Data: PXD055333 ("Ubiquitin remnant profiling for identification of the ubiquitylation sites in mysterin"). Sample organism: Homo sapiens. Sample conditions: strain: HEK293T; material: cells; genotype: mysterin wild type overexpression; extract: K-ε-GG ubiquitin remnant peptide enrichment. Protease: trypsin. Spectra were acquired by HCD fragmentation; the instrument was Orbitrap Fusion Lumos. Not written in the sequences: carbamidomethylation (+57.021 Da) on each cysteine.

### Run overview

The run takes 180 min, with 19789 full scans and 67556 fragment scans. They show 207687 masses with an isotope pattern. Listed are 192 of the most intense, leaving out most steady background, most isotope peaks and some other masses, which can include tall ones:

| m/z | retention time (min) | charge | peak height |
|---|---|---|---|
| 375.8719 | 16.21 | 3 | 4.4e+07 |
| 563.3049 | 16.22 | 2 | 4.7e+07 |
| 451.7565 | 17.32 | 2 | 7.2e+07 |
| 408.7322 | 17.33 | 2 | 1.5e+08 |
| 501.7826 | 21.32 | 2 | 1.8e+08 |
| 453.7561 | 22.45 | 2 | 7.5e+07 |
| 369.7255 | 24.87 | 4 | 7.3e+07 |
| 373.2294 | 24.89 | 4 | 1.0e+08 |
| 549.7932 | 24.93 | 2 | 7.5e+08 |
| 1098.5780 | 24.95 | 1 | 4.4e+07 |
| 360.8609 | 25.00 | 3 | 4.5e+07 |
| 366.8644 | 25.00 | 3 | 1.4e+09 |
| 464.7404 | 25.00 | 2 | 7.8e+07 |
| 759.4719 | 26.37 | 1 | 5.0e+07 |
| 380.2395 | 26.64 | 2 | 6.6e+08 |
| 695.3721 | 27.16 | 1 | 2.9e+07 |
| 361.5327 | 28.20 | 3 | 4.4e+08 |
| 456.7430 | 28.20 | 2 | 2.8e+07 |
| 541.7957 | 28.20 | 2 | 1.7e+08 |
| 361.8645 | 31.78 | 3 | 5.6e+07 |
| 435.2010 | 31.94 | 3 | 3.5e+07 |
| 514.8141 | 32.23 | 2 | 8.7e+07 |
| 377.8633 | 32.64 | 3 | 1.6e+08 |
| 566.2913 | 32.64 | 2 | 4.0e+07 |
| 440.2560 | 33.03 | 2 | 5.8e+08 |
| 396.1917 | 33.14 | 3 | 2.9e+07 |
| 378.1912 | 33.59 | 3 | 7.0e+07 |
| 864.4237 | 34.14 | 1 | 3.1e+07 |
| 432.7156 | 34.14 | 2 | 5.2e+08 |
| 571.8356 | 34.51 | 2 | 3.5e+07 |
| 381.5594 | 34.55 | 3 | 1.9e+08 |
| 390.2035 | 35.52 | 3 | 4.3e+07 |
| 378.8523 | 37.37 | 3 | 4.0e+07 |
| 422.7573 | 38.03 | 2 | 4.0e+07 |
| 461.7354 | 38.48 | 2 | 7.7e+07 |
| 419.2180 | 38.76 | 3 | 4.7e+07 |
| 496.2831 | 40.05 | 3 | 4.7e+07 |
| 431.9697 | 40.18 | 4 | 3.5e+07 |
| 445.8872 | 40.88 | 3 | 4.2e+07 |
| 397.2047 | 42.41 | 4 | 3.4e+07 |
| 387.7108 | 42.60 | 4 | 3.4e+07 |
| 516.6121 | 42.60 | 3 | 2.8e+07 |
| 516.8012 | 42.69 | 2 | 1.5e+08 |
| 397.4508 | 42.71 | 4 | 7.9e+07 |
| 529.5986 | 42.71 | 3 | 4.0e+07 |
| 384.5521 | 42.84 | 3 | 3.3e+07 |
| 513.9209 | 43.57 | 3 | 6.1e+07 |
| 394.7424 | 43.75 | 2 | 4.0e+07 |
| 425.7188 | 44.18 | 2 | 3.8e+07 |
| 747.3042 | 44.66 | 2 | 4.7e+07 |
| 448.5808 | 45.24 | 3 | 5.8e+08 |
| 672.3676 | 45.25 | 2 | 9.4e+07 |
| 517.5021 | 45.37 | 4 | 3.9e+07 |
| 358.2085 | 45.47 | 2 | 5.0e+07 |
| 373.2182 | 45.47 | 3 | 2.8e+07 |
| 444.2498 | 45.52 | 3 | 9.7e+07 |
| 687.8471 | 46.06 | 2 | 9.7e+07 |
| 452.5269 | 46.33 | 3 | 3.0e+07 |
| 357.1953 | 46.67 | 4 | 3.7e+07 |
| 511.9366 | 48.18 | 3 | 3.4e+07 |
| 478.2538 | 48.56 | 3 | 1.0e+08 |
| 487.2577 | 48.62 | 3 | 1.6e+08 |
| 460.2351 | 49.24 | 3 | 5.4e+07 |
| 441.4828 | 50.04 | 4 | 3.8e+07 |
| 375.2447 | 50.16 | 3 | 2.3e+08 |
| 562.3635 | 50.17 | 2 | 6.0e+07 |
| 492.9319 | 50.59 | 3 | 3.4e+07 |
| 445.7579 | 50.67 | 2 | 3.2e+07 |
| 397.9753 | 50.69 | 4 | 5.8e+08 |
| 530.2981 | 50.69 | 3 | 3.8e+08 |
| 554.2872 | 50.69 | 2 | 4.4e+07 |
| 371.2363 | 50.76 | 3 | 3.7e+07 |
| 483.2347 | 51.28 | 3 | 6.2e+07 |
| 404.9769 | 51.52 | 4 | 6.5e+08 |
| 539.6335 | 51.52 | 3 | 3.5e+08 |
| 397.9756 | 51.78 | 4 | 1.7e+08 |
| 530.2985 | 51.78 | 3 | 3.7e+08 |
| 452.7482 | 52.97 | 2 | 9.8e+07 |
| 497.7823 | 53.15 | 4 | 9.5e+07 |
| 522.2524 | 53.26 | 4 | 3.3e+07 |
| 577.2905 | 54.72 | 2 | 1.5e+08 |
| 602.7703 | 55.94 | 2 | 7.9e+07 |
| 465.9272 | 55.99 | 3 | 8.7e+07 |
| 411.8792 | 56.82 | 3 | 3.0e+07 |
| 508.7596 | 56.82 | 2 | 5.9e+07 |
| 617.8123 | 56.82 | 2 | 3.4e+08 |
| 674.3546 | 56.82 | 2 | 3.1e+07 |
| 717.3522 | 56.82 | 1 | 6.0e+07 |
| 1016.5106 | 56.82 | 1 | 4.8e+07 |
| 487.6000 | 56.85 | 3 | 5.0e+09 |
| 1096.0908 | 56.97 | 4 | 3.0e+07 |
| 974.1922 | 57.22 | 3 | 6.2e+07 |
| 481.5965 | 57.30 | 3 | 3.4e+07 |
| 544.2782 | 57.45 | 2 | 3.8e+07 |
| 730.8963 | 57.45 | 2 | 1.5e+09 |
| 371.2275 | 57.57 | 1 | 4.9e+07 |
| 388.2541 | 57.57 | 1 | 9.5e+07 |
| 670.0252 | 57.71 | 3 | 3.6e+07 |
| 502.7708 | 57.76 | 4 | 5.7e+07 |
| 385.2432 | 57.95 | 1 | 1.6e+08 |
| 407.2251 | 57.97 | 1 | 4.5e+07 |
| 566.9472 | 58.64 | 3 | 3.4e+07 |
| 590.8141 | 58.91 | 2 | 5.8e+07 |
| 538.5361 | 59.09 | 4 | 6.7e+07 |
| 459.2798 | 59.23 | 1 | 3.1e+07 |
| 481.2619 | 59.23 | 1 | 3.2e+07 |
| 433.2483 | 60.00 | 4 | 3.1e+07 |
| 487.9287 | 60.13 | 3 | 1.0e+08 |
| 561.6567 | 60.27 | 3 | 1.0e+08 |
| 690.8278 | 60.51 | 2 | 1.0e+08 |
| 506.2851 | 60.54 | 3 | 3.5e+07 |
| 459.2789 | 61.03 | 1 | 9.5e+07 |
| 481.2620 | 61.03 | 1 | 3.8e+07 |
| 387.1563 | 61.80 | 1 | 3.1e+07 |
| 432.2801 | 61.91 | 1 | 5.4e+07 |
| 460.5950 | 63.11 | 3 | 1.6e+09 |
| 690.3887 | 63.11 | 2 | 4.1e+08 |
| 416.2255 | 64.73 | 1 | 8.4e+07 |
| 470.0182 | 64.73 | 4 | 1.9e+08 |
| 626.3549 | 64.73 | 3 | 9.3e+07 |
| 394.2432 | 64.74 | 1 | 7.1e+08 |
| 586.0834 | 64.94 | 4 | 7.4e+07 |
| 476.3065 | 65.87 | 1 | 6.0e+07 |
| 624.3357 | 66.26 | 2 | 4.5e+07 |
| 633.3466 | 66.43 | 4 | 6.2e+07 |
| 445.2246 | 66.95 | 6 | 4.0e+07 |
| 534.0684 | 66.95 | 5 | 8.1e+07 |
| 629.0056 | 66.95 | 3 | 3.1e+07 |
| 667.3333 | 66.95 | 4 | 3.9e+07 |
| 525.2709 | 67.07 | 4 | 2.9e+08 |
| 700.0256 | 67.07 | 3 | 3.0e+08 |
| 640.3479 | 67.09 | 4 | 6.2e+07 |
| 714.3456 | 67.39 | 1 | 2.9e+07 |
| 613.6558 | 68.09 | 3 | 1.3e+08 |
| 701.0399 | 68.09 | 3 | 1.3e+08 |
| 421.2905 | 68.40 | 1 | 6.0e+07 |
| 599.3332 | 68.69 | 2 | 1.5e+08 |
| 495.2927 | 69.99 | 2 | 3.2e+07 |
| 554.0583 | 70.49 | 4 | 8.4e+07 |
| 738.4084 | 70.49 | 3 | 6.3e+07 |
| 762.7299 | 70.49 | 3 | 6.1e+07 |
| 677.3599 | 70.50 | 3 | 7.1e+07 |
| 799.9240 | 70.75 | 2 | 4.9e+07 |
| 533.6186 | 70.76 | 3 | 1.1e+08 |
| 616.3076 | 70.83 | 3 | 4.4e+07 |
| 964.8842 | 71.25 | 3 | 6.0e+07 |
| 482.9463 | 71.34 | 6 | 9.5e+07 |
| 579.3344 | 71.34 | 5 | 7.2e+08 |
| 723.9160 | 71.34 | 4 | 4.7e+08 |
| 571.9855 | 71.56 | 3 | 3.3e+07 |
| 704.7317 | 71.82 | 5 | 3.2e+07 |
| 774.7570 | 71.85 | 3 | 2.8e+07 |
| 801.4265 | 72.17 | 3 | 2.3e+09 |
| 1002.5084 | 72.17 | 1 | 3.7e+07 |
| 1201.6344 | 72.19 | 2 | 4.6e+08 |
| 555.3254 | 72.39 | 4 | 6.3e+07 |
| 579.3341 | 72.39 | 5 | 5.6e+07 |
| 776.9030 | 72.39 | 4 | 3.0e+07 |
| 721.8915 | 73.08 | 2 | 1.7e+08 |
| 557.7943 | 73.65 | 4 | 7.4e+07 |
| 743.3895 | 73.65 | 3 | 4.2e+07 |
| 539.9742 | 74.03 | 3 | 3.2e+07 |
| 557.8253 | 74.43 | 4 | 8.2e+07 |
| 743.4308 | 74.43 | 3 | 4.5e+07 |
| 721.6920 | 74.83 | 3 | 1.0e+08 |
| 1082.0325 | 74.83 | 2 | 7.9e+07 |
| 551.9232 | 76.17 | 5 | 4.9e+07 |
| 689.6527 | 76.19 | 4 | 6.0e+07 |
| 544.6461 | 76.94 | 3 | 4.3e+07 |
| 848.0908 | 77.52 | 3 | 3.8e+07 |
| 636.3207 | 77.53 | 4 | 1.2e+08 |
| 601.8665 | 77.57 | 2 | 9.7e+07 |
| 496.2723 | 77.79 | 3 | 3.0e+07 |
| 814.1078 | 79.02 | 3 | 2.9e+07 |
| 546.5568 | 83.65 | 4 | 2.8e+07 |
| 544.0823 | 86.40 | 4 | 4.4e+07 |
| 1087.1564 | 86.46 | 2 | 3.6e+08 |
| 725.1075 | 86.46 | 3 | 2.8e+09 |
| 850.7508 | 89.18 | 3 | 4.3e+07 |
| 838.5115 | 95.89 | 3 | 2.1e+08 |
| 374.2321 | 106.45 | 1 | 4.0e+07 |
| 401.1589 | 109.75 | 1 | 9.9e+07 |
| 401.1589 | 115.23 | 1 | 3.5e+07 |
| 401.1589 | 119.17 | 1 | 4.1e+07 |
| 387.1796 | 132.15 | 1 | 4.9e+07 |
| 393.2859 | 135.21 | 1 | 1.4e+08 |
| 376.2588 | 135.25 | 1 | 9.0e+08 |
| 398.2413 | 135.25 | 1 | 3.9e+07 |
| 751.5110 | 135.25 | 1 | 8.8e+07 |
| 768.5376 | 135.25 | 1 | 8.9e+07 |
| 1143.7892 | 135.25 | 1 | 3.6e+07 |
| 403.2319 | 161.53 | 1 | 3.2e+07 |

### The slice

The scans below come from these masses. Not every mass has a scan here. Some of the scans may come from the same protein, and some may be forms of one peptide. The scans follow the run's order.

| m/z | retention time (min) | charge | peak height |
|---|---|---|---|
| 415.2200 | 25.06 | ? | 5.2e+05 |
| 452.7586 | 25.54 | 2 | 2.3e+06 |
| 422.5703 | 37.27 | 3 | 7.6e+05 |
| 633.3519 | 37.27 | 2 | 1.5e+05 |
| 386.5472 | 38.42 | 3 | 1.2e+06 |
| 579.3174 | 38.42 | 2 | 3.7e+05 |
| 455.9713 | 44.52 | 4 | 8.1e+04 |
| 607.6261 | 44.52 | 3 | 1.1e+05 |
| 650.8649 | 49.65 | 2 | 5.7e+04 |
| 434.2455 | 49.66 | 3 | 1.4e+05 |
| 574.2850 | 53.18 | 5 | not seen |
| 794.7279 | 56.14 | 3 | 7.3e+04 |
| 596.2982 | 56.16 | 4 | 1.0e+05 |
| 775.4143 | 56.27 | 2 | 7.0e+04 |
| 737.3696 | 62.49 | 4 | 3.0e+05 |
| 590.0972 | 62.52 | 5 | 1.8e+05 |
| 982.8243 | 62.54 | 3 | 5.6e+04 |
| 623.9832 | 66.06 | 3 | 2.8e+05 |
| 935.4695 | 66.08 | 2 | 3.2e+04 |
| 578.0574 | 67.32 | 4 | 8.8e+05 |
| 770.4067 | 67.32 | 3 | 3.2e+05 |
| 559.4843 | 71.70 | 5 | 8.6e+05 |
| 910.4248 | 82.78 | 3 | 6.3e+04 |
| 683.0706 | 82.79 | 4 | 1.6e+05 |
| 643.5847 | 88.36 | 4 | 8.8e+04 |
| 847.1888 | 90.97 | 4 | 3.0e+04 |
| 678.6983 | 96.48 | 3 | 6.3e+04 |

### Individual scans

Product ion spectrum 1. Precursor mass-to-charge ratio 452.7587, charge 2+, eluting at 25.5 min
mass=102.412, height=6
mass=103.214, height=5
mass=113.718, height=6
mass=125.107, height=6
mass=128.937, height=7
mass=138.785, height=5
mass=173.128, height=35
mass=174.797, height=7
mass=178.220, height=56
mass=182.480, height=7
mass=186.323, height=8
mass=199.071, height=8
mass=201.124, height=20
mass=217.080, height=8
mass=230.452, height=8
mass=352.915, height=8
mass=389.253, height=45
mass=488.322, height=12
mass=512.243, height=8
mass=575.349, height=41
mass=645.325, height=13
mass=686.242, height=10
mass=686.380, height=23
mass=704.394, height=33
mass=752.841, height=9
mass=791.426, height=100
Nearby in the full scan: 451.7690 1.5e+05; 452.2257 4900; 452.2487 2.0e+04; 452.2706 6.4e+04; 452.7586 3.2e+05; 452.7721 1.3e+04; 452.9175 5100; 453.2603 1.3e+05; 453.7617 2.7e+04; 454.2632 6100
Ions assigned: 173.128 a2 | 199.071 int. SE-H2O | 201.124 b2 | 217.080 int. SE | 389.253 y2 | 488.322 y3 | 575.349 y4 | 686.380 y5-H2O | 704.394 y5 | 791.426 y6
Proposed sequence: ISESVKK[GG] - 65%; ISESVK[GG]K - 30%
Too few site-determining ions to place the modification firmly.

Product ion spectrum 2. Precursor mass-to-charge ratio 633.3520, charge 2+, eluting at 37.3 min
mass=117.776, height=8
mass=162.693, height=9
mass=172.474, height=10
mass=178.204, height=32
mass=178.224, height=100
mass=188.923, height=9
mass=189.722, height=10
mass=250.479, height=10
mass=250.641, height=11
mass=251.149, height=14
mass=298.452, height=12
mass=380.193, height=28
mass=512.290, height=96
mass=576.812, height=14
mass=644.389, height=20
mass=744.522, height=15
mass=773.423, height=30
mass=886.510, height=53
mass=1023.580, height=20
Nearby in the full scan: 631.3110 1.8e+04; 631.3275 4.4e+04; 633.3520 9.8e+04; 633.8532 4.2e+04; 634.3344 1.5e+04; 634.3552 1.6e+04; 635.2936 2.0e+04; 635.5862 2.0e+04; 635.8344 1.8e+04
Ions assigned: 251.149 int. HL | 380.193 b3 | 512.290 y7++ | 576.812 y8++ | 644.389 y4 | 773.423 y5 | 886.510 y6 | 1023.580 y7
Proposed sequence: LEHLEK[GG]QVR - 99%

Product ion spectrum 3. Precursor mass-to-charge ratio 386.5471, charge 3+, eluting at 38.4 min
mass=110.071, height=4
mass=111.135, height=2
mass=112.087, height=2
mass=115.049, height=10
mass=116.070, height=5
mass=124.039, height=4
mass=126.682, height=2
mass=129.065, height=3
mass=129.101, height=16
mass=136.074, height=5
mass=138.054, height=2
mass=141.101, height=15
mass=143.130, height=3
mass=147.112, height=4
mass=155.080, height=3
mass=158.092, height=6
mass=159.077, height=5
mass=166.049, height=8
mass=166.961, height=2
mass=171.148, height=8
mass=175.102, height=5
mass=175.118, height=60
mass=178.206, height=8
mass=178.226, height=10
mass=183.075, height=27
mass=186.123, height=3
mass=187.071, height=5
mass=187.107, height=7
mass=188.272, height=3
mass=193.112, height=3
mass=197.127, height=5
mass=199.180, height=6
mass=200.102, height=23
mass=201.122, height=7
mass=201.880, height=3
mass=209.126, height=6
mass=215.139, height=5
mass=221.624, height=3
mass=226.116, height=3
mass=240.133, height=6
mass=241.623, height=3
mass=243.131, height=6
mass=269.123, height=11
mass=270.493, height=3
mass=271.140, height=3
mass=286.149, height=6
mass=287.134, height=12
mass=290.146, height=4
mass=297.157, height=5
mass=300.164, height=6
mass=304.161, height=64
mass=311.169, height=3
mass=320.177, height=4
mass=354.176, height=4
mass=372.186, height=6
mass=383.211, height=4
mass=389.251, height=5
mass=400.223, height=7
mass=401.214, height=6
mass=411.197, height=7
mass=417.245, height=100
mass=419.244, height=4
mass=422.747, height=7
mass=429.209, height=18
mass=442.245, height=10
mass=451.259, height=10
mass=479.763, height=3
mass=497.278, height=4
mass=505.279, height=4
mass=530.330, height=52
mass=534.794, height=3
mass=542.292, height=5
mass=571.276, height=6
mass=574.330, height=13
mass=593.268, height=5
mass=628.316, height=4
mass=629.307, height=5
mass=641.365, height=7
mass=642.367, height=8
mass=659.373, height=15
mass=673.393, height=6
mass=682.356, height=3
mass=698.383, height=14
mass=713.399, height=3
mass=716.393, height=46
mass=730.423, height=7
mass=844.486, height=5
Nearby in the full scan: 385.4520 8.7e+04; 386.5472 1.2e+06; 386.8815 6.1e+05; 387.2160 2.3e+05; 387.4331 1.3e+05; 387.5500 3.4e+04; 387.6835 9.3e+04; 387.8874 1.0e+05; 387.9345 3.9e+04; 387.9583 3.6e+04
Ions assigned: 112.087 imm(R-NH3) | 158.092 y1-NH3 | 159.077 int. GE-CO | 175.118 y1 | 183.075 b2-NH3 | 187.071 int. GE | 200.102 b2 | 209.126 y3++ | 215.139 int. EL-CO | 221.624 b3++ | 241.623 b4-NH3++ | 243.131 int. EL | 286.149 y2-H2O | 287.134 y2-NH3 | 300.164 int. K[GG]G | 304.161 y2 | 400.223 y3-NH3 | 411.197 int. K[GG]GE-H2O | 417.245 y3 | 429.209 int. K[GG]GE | 442.245 b3 | 479.763 y7++ | 530.330 y4 | 534.794 y8-H2O++ | 542.292 int. K[GG]GEL | 641.365 y5-H2O | 659.373 y5 | 698.383 y6-H2O | 716.393 y6
Proposed sequence: AQK[GG]GELLER - 99%

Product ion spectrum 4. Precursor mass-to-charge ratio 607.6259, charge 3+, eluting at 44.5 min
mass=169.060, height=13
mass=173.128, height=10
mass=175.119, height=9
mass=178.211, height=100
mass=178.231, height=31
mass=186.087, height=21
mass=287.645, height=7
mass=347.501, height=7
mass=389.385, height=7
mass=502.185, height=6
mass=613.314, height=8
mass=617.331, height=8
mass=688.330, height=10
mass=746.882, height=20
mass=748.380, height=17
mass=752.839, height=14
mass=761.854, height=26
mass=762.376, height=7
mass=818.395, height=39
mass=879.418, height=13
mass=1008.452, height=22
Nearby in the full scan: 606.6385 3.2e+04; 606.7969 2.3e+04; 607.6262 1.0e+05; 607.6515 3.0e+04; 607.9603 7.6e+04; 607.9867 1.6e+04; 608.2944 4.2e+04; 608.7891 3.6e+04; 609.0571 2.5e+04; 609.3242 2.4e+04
Ions assigned: 169.060 b2-NH3 | 175.119 y1 | 186.087 b2 | 617.331 y4 | 688.330 y10-H2O++ | 748.380 y5 | 752.839 y11-H2O++ | 761.854 y11++ | 818.395 y12++ | 879.418 y6 | 1008.452 y7
Proposed sequence: GQIEEQKEMMEK[GG]AR - 99%

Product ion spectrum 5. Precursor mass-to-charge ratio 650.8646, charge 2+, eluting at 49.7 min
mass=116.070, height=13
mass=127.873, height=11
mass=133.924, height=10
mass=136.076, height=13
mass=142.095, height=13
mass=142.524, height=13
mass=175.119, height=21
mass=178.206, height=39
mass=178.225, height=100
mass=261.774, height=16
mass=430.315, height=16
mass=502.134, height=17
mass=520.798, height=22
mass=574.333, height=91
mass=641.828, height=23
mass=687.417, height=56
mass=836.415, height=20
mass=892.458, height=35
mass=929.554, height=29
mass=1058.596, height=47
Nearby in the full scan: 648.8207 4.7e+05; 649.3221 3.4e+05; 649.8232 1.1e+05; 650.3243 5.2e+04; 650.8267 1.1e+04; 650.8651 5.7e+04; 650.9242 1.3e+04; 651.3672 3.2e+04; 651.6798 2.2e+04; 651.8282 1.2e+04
Ions assigned: 175.119 y1 | 520.798 y8-H2O++ | 574.333 y5 | 687.417 y6 | 929.554 y7 | 1058.596 y8
Proposed sequence: LEEK[GG]IGQLTR - 99%

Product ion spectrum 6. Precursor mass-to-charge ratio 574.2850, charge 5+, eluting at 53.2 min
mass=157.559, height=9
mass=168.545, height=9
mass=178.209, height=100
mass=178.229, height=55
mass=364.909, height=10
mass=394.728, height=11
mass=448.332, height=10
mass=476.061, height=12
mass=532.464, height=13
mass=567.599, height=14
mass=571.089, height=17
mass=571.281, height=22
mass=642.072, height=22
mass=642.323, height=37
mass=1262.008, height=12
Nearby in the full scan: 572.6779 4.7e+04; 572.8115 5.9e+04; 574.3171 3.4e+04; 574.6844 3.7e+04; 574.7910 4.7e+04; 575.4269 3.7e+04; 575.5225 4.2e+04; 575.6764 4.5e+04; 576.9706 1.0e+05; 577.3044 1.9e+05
Ions assigned: none made
Proposed sequence: no reliable match

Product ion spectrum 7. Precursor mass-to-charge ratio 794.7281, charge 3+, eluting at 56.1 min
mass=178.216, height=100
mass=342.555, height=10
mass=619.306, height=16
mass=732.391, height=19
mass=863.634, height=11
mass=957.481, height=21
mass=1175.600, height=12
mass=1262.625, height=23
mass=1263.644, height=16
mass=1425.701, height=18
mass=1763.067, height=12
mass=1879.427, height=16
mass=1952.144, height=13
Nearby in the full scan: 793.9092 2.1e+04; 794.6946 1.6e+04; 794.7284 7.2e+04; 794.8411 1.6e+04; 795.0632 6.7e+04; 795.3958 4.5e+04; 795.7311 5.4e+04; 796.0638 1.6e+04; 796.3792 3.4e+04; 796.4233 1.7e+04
Ions assigned: 619.306 y5 | 732.391 y6 | 957.481 b9 | 1175.600 y9 | 1262.625 y10 | 1425.701 y11
Proposed sequence: YTHAANTVVYSSNK[GG]IDDTIR - 90%

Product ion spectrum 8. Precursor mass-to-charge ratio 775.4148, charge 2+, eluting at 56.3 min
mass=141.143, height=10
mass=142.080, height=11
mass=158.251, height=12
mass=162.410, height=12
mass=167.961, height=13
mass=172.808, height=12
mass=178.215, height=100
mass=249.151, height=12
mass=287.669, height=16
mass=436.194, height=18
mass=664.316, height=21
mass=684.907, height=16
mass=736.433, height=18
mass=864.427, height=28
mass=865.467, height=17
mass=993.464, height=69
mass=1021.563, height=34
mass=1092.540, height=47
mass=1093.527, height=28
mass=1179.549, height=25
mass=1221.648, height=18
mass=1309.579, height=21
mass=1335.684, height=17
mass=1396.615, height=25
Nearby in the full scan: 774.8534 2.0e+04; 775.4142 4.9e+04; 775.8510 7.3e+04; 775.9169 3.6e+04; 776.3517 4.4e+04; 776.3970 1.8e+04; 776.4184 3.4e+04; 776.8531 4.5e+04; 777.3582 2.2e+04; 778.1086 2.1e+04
Ions assigned: 736.433 y5 | 865.467 y6 | 1021.563 y8 | 1221.648 y10 | 1335.684 y11
Proposed sequence: LTNAEGVEFK[GG]LSK - 60%; LTNAEGVEFKLSK[GG] - 30%
Too few site-determining ions to place the modification firmly.
Likely interfering peptide: GPSGCVESLEVTCR, charge 2, m/z 775.85; its peaks: 436.194 y3 | 993.464 y8 | 1309.579 y11 | 1396.615 y12

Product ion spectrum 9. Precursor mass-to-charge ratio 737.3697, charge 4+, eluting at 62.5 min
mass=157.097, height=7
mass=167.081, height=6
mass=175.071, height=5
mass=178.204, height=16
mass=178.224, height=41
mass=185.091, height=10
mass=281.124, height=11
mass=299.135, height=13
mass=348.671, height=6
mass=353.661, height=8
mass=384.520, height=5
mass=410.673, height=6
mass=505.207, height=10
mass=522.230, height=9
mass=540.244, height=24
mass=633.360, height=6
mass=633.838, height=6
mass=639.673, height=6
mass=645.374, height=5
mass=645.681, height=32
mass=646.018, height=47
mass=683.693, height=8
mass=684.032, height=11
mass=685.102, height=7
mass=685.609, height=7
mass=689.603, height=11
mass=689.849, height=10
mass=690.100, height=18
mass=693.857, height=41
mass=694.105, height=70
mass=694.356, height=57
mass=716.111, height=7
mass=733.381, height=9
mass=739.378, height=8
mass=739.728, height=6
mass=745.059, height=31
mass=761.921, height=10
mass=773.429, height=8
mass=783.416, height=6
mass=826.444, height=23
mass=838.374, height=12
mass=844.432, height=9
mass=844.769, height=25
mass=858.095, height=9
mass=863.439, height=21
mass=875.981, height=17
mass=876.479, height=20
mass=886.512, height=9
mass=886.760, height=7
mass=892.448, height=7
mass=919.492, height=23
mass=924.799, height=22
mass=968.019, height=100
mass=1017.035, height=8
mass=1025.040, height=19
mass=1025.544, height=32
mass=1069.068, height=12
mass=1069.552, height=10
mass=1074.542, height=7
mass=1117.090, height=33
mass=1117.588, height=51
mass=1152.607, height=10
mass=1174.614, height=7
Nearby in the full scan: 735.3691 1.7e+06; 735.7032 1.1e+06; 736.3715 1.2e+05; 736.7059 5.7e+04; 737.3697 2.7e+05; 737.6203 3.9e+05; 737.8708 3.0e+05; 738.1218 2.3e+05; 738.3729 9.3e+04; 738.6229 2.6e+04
Ions assigned: 175.071 b2 | 281.124 int. PSN-H2O | 299.135 int. PSN | 540.244 int. PSGPSN | 633.360 y9++ | 645.681 y15+++ | 646.018 y15+++ 13C | 683.693 y16+++ | 684.032 y16+++ 13C | 693.857 y24++++ | 694.105 y24++++ 13C | 694.356 y24++++ 13C2 | 745.059 y18+++ | 761.921 y11++ | 773.429 y5 | 826.444 y12++ | 844.432 y21+++ | 844.769 y21+++ 13C | 863.439 y22+++ | 875.981 y13++ | 876.479 y13++ 13C | 886.512 y6 | 892.448 y23+++ | 919.492 y14++ | 924.799 b25+++ | 968.019 y15++ | 1025.040 y16++ | 1025.544 y16++ 13C | 1117.090 y18++ | 1117.588 y18++ 13C | 1152.607 y8
Proposed sequence: SSPSGPSNPSNPSVEEKLEHLEK[GG]QVR - 99%

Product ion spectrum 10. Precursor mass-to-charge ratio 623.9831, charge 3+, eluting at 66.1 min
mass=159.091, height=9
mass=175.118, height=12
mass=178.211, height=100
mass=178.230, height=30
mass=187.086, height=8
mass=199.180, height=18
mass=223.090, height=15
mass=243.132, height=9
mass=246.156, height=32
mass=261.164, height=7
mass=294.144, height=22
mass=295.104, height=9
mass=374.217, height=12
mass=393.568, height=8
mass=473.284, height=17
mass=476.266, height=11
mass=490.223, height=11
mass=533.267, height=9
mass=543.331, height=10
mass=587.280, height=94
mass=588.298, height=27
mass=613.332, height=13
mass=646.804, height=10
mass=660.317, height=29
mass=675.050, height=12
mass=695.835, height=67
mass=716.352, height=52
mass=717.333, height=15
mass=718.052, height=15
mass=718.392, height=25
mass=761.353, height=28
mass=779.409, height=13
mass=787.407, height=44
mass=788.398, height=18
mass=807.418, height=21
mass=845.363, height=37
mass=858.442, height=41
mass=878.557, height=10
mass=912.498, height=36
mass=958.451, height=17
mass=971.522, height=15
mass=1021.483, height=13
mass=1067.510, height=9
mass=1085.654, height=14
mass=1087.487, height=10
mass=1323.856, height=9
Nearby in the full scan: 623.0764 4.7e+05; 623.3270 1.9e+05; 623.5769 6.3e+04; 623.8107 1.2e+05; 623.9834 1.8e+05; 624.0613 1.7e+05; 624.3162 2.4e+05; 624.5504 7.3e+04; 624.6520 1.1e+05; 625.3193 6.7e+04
Ions assigned: 159.091 imm(W) | 175.118 y1 | 246.156 y2 | 294.144 y5++ | 490.223 y4 | 587.280 y5 | 845.363 y7 | 912.498 b7 | 958.451 y8 | 1087.487 y9
Proposed sequence: LWK[GG]AAVELEEPEDAR - 99%

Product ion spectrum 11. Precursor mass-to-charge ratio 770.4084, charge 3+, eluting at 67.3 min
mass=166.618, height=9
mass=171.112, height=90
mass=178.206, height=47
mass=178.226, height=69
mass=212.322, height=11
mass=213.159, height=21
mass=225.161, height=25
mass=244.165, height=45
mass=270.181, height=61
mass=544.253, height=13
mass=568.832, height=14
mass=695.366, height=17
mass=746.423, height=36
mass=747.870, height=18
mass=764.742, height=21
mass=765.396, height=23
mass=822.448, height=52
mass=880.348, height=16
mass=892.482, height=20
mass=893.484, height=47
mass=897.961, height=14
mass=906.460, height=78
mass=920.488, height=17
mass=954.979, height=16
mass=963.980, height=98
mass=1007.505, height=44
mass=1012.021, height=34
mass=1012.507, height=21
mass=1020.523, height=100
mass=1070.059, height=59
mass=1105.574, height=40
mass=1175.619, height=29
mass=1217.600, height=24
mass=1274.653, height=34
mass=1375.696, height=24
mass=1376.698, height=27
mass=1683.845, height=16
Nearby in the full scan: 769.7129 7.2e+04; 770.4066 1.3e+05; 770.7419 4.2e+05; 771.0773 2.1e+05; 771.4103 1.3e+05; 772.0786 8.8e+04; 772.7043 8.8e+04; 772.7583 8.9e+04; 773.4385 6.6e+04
Ions assigned: 171.112 b2 | 213.159 int. VL | 244.165 y2 | 270.181 b3 | 746.423 y6 | 747.870 y13-H2O++ | 764.742 prec-NH3+++ | 897.961 y15-NH3++ | 906.460 y7 | 954.979 y16-H2O++ | 963.980 y16++ | 1007.505 y8 | 1012.021 y17-NH3++ | 1020.523 y17++ | 1070.059 y18++ | 1105.574 y19++ | 1274.653 y11 | 1375.696 y12 | 1376.698 y12 13C
Proposed sequence: VAVLDGK[GG]HTGPITCLQFNPK - 99%

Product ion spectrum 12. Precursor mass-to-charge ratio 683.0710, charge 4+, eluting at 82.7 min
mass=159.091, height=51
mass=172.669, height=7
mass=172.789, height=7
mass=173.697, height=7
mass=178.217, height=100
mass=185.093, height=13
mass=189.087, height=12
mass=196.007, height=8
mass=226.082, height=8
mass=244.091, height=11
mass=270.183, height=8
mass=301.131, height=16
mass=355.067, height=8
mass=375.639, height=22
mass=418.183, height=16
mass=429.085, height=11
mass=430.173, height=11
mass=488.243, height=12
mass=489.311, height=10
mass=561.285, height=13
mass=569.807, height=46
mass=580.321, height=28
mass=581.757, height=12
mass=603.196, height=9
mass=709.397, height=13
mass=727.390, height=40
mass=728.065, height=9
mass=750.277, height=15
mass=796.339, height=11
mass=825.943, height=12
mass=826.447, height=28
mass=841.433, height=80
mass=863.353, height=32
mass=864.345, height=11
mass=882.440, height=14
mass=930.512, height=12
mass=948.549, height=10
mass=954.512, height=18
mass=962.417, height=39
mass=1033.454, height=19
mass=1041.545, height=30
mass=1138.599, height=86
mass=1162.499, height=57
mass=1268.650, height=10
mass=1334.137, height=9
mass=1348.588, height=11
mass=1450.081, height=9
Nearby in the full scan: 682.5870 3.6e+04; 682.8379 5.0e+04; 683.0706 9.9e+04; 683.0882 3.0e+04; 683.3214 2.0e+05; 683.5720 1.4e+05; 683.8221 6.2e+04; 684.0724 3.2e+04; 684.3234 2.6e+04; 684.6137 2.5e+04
Ions assigned: 159.091 imm(W) | 185.093 int. PS | 226.082 int. NE-H2O | 244.091 int. NE | 301.131 int. WN | 375.639 b6++ | 430.173 int. EWN | 561.285 y8-NH3++ | 569.807 y8++ | 580.321 y3 | 581.757 b10++ | 603.196 b5 | 727.390 y4 | 750.277 b6 | 796.339 b13++ | 841.433 y5 | 863.353 b7 | 954.512 y6 | 962.417 b8 | 1033.454 b9 | 1041.545 y7 | 1138.599 y8 | 1162.499 b10 | 1348.588 b11
Proposed sequence: CSSMHFLVAEWNEPSINFYK[GG]R - 99%

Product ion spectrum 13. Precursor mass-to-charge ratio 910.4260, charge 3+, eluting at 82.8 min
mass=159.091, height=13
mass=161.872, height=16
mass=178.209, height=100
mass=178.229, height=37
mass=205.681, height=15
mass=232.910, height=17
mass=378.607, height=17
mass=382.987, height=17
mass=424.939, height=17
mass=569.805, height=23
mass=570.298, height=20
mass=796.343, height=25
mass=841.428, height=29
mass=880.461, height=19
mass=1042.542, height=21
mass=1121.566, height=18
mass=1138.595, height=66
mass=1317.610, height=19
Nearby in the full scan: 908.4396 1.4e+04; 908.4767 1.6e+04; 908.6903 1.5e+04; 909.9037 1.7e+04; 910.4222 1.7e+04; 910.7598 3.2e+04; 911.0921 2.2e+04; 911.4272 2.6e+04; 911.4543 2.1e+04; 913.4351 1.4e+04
The same neutral mass as scan 12, in a different charge state and at about the same time. Recurring here: that scan's b13++, y5, y8 and y8++.
Ions assigned: 159.091 imm(W) | 569.805 y8++ | 796.343 b13++ | 841.428 y5 | 1121.566 y8-NH3 | 1138.595 y8
Proposed sequence: CSSMHFLVAEWNEPSINFYK[GG]R - 60%

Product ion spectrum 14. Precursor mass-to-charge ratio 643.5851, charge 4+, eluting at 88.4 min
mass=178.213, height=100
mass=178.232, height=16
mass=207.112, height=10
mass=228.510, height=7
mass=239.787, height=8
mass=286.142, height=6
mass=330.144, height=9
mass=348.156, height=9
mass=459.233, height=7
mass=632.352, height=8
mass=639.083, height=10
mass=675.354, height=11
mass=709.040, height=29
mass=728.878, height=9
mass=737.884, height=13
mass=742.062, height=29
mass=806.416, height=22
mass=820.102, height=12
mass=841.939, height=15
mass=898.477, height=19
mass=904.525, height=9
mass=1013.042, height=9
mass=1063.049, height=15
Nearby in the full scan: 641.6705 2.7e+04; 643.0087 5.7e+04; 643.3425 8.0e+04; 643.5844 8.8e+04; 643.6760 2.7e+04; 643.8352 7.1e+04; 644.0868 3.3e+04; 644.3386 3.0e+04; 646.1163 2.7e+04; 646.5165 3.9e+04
Ions assigned: 286.142 int. DLG | 330.144 b3-H2O | 348.156 b3 | 632.352 y16+++ | 639.083 prec-H2O++++ | 675.354 y17+++ | 709.040 y18+++ | 728.878 y12-H2O++ | 737.884 y12++ | 742.062 y19+++ | 806.416 y13++ | 820.102 y21+++ | 841.939 y14++ | 898.477 y15++ | 1063.049 y18++
Proposed sequence: [Acetyl]-ASFVTEVLAHSGRLEK[GG]EDLGTR - 90%

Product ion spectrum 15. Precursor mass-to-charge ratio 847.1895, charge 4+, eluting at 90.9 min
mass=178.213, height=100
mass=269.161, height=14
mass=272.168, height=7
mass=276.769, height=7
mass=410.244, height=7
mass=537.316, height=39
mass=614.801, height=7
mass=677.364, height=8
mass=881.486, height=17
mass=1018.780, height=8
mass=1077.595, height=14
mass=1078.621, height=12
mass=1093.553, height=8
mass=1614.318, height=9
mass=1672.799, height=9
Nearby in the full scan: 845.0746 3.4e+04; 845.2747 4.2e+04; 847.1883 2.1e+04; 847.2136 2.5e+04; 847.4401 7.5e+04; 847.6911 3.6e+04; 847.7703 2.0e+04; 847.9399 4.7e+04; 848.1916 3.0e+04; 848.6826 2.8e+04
Ions assigned: 269.161 y5++ | 272.168 y2 | 537.316 y5 | 881.486 b9 | 1077.595 b11 | 1672.799 y15
Proposed sequence: K[GG]PAAGLSAAPVPTAPAAGAPLMDFGNDFVPPAPR - 60%

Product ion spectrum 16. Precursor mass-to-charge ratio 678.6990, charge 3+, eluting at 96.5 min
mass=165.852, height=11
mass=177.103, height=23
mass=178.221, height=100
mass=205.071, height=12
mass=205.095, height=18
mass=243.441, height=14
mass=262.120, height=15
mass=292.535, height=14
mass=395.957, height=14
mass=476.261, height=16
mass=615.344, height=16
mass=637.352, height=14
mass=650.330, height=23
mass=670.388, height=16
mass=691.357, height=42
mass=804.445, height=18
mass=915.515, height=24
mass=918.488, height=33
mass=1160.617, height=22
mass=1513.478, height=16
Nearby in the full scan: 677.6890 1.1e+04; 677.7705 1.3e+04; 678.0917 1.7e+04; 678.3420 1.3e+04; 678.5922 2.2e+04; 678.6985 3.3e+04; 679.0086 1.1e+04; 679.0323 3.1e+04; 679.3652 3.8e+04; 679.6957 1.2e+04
Ions assigned: 177.103 a2 | 205.095 b2 | 262.120 b3 | 476.261 y4 | 637.352 y10++ | 691.357 y6 | 804.445 y7 | 915.515 y16++ | 918.488 y8 | 1160.617 y9
Proposed sequence: GFGIGSEILK[GG]NLSQVAMR - 90%

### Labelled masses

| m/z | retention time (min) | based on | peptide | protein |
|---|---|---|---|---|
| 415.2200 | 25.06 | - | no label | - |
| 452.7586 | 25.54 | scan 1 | ISESVKK[GG] (site uncertain) | ZW10 |
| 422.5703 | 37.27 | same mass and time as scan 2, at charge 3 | LEHLEK[GG]QVR | BRI3BP |
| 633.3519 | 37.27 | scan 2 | LEHLEK[GG]QVR | BRI3BP |
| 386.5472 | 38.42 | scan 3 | AQK[GG]GELLER | ZW10 |
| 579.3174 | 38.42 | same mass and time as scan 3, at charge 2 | AQK[GG]GELLER | ZW10 |
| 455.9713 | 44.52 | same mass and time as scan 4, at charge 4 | GQIEEQKEMMEK[GG]AR | PRPF6 |
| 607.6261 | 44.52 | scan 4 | GQIEEQKEMMEK[GG]AR | PRPF6 |
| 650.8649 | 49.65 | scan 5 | LEEK[GG]IGQLTR | PRPF6 |
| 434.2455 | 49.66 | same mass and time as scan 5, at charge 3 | LEEK[GG]IGQLTR | PRPF6 |
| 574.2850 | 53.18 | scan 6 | no label | - |
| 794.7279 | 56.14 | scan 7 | YTHAANTVVYSSNK[GG]IDDTIR | WDR82 |
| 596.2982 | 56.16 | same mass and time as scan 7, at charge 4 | YTHAANTVVYSSNK[GG]IDDTIR | WDR82 |
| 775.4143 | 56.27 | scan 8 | LTNAEGVEFK[GG]LSK (site uncertain) | SRP72 |
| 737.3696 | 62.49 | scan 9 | SSPSGPSNPSNPSVEEKLEHLEK[GG]QVR | BRI3BP |
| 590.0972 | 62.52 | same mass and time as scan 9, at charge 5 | SSPSGPSNPSNPSVEEKLEHLEK[GG]QVR | BRI3BP |
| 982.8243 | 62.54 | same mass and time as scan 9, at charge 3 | SSPSGPSNPSNPSVEEKLEHLEK[GG]QVR | BRI3BP |
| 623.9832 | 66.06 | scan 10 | LWK[GG]AAVELEEPEDAR | PRPF6 |
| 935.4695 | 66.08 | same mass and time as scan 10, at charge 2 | LWK[GG]AAVELEEPEDAR | PRPF6 |
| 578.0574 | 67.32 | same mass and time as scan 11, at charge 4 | VAVLDGK[GG]HTGPITCLQFNPK | WDR82 |
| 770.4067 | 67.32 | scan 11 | VAVLDGK[GG]HTGPITCLQFNPK | WDR82 |
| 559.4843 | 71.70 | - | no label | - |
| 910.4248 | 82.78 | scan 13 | CSSMHFLVAEWNEPSINFYK[GG]R (uncertain) | SAT1, if the peptide is right |
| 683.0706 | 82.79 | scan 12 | CSSMHFLVAEWNEPSINFYK[GG]R | SAT1 |
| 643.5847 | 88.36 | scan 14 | [Acetyl]-ASFVTEVLAHSGRLEK[GG]EDLGTR | ZW10 |
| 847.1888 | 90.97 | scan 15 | K[GG]PAAGLSAAPVPTAPAAGAPLMDFGNDFVPPAPR (uncertain) | RTN4, if the peptide is right |
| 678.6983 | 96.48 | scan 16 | GFGIGSEILK[GG]NLSQVAMR | SAT1 |

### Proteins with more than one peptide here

- Scans 1, 3 and 14: 3 peptides of Centromere/kinetochore protein zw10 homolog (ZW10, O43264). These scans cover residues 2-23, 479-485 and 595-603 of its 779 residues.
- Scans 2 and 9: 2 peptides of BRI3-binding protein (BRI3BP, Q8WY22). These scans cover residues 207-232 of its 251 residues.
- Scans 4, 5 and 10: 3 peptides of Pre-mRNA-processing factor 6 (PRPF6, O94906). These scans cover residues 406-420, 716-729 and 752-761 of its 941 residues.
- Scans 7 and 11: 2 peptides of WD repeat-containing protein 82 (WDR82, Q6UXN9). These scans cover residues 71-90 and 274-293 of its 313 residues.
- Scans 12 and 16: 2 peptides of Diamine acetyltransferase 1 (SAT1, P21673). These scans cover residues 102-119 and 122-142 of its 171 residues. Scan 13 may belong here too.